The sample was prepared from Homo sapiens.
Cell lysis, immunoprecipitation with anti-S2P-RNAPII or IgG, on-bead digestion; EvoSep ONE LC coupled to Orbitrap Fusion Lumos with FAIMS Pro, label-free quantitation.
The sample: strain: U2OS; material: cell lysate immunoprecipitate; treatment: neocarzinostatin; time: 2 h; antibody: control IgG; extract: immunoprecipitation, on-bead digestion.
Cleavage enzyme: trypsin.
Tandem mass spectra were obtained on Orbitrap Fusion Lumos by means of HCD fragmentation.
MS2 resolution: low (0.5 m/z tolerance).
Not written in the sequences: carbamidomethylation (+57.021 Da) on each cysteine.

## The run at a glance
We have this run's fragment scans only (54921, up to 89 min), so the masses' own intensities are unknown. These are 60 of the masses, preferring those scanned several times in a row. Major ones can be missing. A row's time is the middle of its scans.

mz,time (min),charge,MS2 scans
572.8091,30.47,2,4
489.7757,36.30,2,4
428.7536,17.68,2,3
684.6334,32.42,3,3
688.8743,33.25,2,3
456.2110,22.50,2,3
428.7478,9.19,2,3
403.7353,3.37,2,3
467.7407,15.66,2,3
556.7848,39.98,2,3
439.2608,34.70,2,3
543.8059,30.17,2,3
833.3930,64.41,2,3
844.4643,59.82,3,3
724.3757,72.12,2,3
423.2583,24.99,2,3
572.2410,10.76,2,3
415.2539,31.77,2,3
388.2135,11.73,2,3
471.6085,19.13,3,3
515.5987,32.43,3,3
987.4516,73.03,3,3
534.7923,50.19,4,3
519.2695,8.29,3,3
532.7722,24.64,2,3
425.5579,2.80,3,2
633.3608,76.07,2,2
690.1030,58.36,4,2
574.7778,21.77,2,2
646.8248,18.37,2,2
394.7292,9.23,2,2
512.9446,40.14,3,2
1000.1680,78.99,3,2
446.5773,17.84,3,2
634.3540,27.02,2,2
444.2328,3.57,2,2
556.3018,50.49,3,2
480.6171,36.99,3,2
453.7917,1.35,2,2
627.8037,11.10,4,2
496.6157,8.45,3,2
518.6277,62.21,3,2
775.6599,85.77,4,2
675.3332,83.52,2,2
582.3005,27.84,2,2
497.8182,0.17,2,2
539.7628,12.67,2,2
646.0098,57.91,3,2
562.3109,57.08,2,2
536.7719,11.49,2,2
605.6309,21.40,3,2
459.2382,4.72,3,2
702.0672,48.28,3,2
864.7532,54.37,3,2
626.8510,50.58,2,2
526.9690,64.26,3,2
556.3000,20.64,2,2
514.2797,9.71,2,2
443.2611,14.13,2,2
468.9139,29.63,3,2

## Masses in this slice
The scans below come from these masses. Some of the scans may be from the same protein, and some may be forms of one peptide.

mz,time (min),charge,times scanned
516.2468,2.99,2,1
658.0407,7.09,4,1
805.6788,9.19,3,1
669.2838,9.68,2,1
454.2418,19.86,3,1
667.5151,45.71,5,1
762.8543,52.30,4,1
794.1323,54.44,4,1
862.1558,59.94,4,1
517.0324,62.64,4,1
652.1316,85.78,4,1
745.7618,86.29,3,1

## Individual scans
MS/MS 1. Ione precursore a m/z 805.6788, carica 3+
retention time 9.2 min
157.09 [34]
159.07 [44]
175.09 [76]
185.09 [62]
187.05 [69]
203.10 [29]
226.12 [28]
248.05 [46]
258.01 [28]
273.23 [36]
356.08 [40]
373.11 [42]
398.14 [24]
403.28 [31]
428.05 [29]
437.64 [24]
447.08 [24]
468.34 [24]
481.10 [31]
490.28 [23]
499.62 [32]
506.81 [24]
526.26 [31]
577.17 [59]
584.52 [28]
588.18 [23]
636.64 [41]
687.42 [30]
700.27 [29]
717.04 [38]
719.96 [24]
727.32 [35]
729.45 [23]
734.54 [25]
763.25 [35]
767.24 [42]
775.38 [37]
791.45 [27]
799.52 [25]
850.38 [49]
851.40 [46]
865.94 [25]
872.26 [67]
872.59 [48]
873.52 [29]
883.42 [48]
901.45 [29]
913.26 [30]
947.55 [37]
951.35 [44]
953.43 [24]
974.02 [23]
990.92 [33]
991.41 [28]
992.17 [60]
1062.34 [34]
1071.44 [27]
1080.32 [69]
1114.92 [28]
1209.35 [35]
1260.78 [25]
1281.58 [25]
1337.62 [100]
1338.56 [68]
Putative peptide: ADSCSQAAGTKGAEETSWSGEER via the M+1 peak
Match confidence: 99%
From: Splicing factor, arginine/serine-rich 19 (SCAF1, Q9H7N4)
Identified fragments: y12 = 1337.62 | y1 = 175.09 | b2 = 187.05 | y9 = 1080.32 | y12 iso1 = 1338.56 | y5 = 577.17 | y7 = 850.38 | y17++ = 883.42 | y8 = 951.35 | imm W = 159.07 | y18++ = 947.55 | y10 = 1209.35 | y6 = 763.25 | y1-H2O = 157.09 | y19++ = 990.92 | y21++ = 1114.92 | b8 = 791.45 | y20++ = 1071.44 | p-H2O+++ = 799.52 | y4 = 490.28

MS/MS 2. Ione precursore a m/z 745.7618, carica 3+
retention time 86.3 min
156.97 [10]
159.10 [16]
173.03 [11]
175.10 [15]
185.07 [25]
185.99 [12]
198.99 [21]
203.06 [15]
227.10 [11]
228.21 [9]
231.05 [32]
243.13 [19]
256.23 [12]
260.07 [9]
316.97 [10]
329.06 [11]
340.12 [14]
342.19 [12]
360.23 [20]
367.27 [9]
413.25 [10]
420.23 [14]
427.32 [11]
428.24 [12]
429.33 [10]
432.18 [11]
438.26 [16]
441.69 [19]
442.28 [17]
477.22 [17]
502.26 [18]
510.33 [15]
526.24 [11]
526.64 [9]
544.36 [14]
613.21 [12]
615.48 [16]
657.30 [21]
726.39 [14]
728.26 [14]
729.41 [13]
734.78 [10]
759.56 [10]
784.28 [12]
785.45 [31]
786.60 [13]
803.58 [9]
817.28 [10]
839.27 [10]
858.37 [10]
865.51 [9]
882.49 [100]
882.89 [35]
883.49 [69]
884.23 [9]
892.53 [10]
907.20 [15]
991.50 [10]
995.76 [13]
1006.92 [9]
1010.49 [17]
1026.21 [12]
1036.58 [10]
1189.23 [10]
Putative peptide: TEEAILISLAALQPGLIQAGAR
Match confidence: 99%
From: 28S rRNA (uridine-N(3))-methyltransferase (SPOUT1, Q5T280)
Identified fragments: y9 = 882.49 | b2 = 231.05 | y8 = 785.45 | b6 = 657.30 | b3 = 360.23 | y5 = 502.26 | y10 = 1010.49 | y6 = 615.48 | y1 = 175.10 | a2 = 203.06 | b5 = 544.36 | b14++ = 726.39 | b20++ = 995.76 | y8 iso1 = 786.60 | b5-H2O = 526.24 | y9-NH3 = 865.51

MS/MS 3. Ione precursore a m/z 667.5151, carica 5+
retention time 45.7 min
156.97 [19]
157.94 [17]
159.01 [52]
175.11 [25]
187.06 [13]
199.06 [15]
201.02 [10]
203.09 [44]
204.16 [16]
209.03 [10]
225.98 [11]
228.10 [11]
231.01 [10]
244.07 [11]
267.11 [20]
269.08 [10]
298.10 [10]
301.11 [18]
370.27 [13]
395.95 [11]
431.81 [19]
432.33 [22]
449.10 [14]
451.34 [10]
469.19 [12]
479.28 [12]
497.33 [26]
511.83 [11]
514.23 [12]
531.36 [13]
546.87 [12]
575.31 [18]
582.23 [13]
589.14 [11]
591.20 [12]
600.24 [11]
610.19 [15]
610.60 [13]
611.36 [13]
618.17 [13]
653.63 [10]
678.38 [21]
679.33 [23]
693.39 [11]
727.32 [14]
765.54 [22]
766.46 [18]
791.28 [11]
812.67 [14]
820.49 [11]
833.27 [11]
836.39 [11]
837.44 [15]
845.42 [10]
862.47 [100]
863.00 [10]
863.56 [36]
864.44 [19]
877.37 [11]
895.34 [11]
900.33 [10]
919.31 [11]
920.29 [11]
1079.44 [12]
Putative peptide: MVEHILNTEENWNSWKNEGCPSFVKER
Match confidence: 99%
From: THO complex subunit 1 (THOC1, Q96FV9)
Identified fragments: y7 = 862.47 | imm W = 159.01 | a2 = 203.09 | b4 = 497.33 | y1 = 175.11 | y6 = 765.54 | y3 = 432.33 | y5 = 678.38 | b5 = 610.19 | b7 = 837.44 | y4 = 531.36 | y9 = 1079.44 | b4-H2O = 479.28 | y15++ = 919.31 | b7-NH3 = 820.49 | y7-NH3 = 845.42 | b2 = 231.01

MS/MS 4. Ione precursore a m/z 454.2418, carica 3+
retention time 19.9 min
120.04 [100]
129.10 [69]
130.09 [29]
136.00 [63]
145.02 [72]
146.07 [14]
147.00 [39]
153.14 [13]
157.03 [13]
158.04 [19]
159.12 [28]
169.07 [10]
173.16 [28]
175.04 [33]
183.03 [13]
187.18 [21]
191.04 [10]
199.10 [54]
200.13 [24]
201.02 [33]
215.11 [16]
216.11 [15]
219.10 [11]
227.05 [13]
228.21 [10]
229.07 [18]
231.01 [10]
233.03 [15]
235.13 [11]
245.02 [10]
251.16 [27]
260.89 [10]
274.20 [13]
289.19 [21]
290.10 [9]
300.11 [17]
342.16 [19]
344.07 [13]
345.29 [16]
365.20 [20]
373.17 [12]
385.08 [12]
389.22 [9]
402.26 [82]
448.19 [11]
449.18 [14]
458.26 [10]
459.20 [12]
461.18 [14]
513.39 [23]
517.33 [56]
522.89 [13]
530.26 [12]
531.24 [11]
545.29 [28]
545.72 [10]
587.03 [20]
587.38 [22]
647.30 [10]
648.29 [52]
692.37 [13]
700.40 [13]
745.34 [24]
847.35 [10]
Putative peptide: TAPEDFLGKGPTK
Match confidence: 99%
From: THO complex subunit 1 (THOC1, Q96FV9)
Identified fragments: imm F = 120.04 | y4 = 402.26 | a2 = 145.02 | y1-H2O = 129.10 | y1 = 147.00 | b2 = 173.16 | y6 = 587.38 | y3 = 345.29 | y7 = 700.40 | y5 = 530.26

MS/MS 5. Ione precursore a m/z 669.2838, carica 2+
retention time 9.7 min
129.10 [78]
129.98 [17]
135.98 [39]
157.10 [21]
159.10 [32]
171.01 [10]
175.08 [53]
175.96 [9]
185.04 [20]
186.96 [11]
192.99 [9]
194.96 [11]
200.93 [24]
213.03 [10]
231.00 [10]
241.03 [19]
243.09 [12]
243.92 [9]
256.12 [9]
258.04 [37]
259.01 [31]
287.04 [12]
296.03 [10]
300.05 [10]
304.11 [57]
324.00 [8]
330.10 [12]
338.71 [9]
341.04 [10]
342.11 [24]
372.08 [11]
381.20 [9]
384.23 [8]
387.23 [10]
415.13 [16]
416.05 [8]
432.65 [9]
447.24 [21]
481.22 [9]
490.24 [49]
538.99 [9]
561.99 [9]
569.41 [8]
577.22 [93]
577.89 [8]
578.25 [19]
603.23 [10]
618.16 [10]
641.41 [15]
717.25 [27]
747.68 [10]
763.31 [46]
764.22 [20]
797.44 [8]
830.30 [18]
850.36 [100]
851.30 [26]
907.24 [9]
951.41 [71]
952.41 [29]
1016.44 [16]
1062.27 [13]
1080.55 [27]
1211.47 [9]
Putative peptide: GAEETSWSGEER
Match confidence: 99%
From: Splicing factor, arginine/serine-rich 19 (SCAF1, Q9H7N4)
Identified fragments: y7 = 850.36 | y5 = 577.22 | b2 = 129.10 | y8 = 951.41 | y2 = 304.11 | y1 = 175.08 | y4 = 490.24 | y6 = 763.31 | b3 = 258.04 | imm W = 159.10 | y8 iso1 = 952.41 | y9 = 1080.55 | y7 iso1 = 851.30 | y1-H2O = 157.10 | y6 iso1 = 764.22 | b8-H2O = 830.30 | b10-H2O = 1016.44 | y3-H2O = 415.13 | b4 = 387.23

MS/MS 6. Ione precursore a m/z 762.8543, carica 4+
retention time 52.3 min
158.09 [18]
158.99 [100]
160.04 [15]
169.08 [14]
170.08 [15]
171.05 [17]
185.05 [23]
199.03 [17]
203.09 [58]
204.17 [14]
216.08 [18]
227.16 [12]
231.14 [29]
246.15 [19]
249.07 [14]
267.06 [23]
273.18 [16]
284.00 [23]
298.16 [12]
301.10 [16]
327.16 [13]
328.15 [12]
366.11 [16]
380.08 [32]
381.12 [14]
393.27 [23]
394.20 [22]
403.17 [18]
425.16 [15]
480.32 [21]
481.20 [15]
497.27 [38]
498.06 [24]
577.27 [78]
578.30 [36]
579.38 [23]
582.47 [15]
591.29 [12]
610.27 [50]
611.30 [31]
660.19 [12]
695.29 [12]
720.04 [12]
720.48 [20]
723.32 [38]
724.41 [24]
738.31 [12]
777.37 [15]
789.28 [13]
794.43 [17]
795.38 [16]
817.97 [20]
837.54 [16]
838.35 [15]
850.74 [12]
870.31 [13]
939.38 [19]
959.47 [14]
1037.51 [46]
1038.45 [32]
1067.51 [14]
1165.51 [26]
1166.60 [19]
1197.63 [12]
Relative to scan 3, the neutral mass is about 285.15 Da lighter. Shared peaks include that scan's b2, b4, b5 and b7. Shifted by that mass: that scan's y4 to 246.15 (y2 here), y5 to 393.27 (y3 here), y6 to 480.32 (y4 here), y7 to 577.27 (y5 here), y9 to 794.43 (y7 here).
Putative peptide: MVEHILNTEENWNSWKNEGCPSFVK
Match confidence: 99%
From: THO complex subunit 1 (THOC1, Q96FV9)
Identified fragments: imm W = 158.99 | y5 = 577.27 | a2 = 203.09 | b5 = 610.27 | y9 = 1037.51 | b6 = 723.32 | b4 = 497.27 | y5 iso1 = 578.30 | y9 iso1 = 1038.45 | b2 = 231.14 | y10 = 1165.51 | y3 = 393.27 | y4 = 480.32 | y2 = 246.15 | y10 iso1 = 1166.60 | y7 = 794.43 | b7 = 837.54 | b4++ = 249.07 | b9 = 1067.51 | y18+++ = 738.31 | y12++ = 720.04

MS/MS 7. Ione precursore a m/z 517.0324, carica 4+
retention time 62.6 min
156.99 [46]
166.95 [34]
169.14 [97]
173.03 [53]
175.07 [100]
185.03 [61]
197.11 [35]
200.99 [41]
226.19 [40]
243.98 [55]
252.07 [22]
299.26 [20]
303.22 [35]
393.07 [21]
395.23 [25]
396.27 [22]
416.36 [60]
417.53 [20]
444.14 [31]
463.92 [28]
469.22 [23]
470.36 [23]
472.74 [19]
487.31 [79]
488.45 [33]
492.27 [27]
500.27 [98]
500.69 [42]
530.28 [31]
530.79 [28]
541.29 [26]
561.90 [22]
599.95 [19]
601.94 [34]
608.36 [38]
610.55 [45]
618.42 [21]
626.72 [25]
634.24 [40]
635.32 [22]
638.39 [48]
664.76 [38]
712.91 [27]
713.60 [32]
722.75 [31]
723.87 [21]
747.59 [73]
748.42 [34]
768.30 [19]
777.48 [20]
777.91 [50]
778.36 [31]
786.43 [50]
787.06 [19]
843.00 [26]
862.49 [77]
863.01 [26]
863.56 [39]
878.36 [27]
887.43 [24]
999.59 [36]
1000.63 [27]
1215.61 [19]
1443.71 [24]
Putative peptide: VPPSIQDLTDHDLFAIKR
Match confidence: 99%
From: Splicing factor, arginine/serine-rich 19 (SCAF1, Q9H7N4)
Identified fragments: y1 = 175.07 | y8++ = 500.27 | a2 = 169.14 | y4 = 487.31 | y7 = 862.49 | y6 = 747.59 | y3 = 416.36 | y13++ = 786.43 | y1-H2O = 156.99 | y5 = 634.24 | y10++ = 608.36 | y11++ = 664.76 | y8 = 999.59 | b2 = 197.11 | y2 = 303.22 | y6 iso1 = 748.42 | y4 iso1 = 488.45 | y12++ = 722.75 | y8 iso1 = 1000.63 | y14++ = 843.00 | y12 = 1443.71 | y4-NH3 = 470.36 | y4-H2O = 469.22 | y5 iso1 = 635.32 | y3 iso1 = 417.53 | y13-H2O++ = 777.48 | y10 = 1215.61

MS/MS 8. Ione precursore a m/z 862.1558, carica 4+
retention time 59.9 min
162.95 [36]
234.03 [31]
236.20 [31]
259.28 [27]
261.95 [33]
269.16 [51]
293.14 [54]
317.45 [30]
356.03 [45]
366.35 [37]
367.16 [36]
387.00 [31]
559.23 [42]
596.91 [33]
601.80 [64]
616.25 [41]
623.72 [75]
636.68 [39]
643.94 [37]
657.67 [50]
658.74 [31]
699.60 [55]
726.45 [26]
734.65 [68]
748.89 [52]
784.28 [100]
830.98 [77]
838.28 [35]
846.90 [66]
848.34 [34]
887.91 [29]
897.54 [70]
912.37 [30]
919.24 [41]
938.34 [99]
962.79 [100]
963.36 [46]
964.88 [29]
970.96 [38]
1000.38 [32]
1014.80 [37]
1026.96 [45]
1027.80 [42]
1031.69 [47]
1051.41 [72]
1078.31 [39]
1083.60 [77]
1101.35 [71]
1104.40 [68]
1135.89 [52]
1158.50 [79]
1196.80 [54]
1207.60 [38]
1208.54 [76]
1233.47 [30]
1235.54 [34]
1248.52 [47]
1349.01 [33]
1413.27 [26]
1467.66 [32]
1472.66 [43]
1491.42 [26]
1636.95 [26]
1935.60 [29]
Putative peptide: no confident match

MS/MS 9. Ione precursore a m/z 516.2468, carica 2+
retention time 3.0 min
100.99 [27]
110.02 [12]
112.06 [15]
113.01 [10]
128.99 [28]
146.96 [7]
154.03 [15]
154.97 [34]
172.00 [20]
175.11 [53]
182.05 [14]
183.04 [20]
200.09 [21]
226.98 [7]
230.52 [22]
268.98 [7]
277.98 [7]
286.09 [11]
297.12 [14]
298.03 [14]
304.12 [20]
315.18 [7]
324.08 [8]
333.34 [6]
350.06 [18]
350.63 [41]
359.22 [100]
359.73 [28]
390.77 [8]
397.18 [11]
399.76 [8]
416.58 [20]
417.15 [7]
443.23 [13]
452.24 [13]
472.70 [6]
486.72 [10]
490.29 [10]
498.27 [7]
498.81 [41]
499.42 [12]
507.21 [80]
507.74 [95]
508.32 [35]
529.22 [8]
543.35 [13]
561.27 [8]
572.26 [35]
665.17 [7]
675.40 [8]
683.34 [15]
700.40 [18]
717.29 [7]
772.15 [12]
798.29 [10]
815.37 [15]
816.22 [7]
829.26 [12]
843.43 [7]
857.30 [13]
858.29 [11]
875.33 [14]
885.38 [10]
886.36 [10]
Putative peptide: QADQEERR
Match confidence: 75%
Identified fragments: y5++ = 359.22 | p-H2O++ = 507.21 | y1 = 175.11 | b5 = 572.26 | a1 = 100.99 | b2 = 200.09 | b2-NH3 = 183.04 | a2 = 172.00 | y5-NH3 = 700.40 | b6-H2O = 683.34 | y6-NH3 = 815.37 | b3-NH3 = 298.03 | b2-H2O = 182.05 | b3-H2O = 297.12 | y7++ = 452.24 | b7 = 857.30 | y7-H2O = 885.38 | b3 = 315.18 | y6-NH3 iso1 = 816.22 | y5 = 717.29

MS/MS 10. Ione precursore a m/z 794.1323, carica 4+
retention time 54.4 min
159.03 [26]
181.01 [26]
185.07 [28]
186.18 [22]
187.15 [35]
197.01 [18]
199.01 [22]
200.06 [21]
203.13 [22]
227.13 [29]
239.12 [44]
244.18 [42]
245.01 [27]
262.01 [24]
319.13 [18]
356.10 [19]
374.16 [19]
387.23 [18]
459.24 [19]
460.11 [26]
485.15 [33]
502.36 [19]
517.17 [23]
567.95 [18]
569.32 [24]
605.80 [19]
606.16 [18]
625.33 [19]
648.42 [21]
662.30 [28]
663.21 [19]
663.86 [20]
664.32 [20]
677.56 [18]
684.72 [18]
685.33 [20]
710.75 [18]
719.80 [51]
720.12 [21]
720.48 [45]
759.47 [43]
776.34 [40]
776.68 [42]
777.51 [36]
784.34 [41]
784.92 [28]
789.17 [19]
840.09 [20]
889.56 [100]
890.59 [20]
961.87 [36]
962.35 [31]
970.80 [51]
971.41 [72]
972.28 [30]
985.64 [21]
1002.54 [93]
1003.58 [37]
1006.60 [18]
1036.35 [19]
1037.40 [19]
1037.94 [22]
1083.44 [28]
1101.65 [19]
Putative peptide: HTMDGPRQDATLDEEEDMVIIYNRVPK via the M+1 peak
Match confidence: 90%
From: Heparan sulfate 2-O-sulfotransferase 1 (HS2ST1, Q7LGA3)
Identified fragments: y7 = 889.56 | y8 = 1002.54 | b17++ = 970.80 | b13++ = 719.80 | b2 = 239.12 | y6-NH3 = 759.47 | y2 = 244.18 | b14++ = 784.34 | y6 = 776.34 | y8 iso1 = 1003.58 | b17-H2O++ = 961.87 | b4 = 485.15 | y2-NH3 = 227.13 | b12++ = 662.30 | y8-NH3 = 985.64 | y7 iso1 = 890.59 | y9 = 1101.65 | b11++ = 605.80 | b18++ = 1036.35

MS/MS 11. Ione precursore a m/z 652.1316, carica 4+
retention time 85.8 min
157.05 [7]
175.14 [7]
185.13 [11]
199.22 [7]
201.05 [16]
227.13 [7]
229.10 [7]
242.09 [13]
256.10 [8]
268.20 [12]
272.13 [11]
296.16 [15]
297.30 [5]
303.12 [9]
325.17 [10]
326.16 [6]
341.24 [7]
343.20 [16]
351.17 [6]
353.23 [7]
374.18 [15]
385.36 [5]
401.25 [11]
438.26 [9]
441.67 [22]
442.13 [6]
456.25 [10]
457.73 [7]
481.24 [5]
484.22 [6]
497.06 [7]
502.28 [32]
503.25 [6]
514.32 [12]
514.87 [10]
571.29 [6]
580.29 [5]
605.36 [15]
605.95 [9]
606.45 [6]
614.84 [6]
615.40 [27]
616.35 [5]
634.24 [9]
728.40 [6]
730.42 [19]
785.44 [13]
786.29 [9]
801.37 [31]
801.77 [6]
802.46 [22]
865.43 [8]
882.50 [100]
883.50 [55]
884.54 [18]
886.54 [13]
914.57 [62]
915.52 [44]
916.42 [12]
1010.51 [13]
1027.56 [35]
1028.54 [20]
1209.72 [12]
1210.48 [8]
Compared with scan 2, this peptide measures about 370.23 Da heavier. Shared peaks include that scan's y1, y5, y6, y8 and y9. Shifted by that mass: scan 2's b3 to 730.42 (b6 here), b5 to 914.57 (b8 here), b6 to 1027.56 (b9 here).
Putative peptide: TIRTEEAILISLAALQPGLIQAGAR
Match confidence: 99%
From: 28S rRNA (uridine-N(3))-methyltransferase (SPOUT1, Q5T280)
Identified fragments: y9 = 882.50 | b8 = 914.57 | y9 iso1 = 883.50 | b8 iso1 = 915.52 | b9 = 1027.56 | y5 = 502.28 | b7 = 801.37 | y6 = 615.40 | y9++ = 441.67 | b9 iso1 = 1028.54 | b6 = 730.42 | a3 = 343.20 | y4 = 374.18 | y8 = 785.44 | y10 or b9-NH3 = 1010.51 | b9++ = 514.32 | b11-H2O = 1209.72 | b7++ = 401.25 | y3 = 303.12 | y8 iso1 = 786.29 | y9-NH3 = 865.43 | b8++ = 457.73 | y1-H2O = 157.05 | b3-H2O = 353.23 | y2-NH3 = 229.10 | y1 = 175.14 | y5 iso1 = 503.25 | y5-H2O = 484.22 | y7 = 728.40 | y6 iso1 = 616.35

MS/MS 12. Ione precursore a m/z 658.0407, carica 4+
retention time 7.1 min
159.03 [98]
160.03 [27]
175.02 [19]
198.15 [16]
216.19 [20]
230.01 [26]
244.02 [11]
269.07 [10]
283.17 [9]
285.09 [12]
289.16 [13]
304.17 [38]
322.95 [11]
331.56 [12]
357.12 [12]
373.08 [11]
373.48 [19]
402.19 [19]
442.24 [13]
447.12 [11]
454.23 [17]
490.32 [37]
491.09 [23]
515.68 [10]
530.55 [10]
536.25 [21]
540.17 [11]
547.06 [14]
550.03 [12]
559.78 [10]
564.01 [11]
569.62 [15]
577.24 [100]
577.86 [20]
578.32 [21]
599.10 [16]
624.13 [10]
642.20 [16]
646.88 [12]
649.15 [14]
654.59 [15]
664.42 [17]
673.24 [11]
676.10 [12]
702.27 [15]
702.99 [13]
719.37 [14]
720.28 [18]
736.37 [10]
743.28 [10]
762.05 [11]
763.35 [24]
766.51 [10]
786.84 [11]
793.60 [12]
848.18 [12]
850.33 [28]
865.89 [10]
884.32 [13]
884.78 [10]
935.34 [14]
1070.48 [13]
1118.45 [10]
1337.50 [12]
Against scan 5, this peptide measures about 1291.58 Da heavier. Shared peaks include scan 5's y1, y2, y4, y5, y6 and y7.
Putative peptide: SKADSCSQAAGTKGAEETSWSGEER
Match confidence: 99%
From: Splicing factor, arginine/serine-rich 19 (SCAF1, Q9H7N4)
Identified fragments: y5 = 577.24 | imm W = 159.03 | y2 = 304.17 | y4 = 490.32 | y7 = 850.33 | y6 = 763.35 | b2 = 216.19 | y1 = 175.02 | b4 = 402.19 | b2-H2O = 198.15 | b6 = 649.15 | b9 = 935.34 | b21++ = 1070.48 | y5++ = 289.16 | y12 = 1337.50 | b13++ = 646.88 | y16++ or y24+++ = 848.18 | b16-H2O++ = 766.51 | b7 = 736.37

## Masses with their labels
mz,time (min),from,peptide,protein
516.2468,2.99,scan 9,QADQEERR (uncertain),-
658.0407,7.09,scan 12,SKADSCSQAAGTKGAEETSWSGEER,SCAF1
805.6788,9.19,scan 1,ADSCSQAAGTKGAEETSWSGEER via the M+1 peak,SCAF1
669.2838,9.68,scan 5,GAEETSWSGEER,SCAF1
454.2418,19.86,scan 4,TAPEDFLGKGPTK,THOC1
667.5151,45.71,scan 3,MVEHILNTEENWNSWKNEGCPSFVKER,THOC1
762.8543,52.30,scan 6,MVEHILNTEENWNSWKNEGCPSFVK,THOC1
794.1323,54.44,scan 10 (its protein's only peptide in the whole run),HTMDGPRQDATLDEEEDMVIIYNRVPK via the M+1 peak,HS2ST1 (rests on one peptide)
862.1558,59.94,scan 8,unassigned,-
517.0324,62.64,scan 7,VPPSIQDLTDHDLFAIKR,SCAF1
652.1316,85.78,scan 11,TIRTEEAILISLAALQPGLIQAGAR,SPOUT1
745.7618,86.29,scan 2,TEEAILISLAALQPGLIQAGAR,SPOUT1

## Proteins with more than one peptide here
- Scans 1, 5, 7 and 12: 4 peptides of Splicing factor, arginine/serine-rich 19 (SCAF1, Q9H7N4). These scans cover residues 686-703 and 945-969 of its 1312 residues.
- Scans 2 and 11: 2 peptides of 28S rRNA (uridine-N(3))-methyltransferase (SPOUT1, Q5T280). These scans cover residues 350-374 of its 376 residues.
- Scans 3, 4 and 6: 3 peptides of THO complex subunit 1 (THOC1, Q96FV9). These scans cover residues 377-403 and 417-429 of its 657 residues.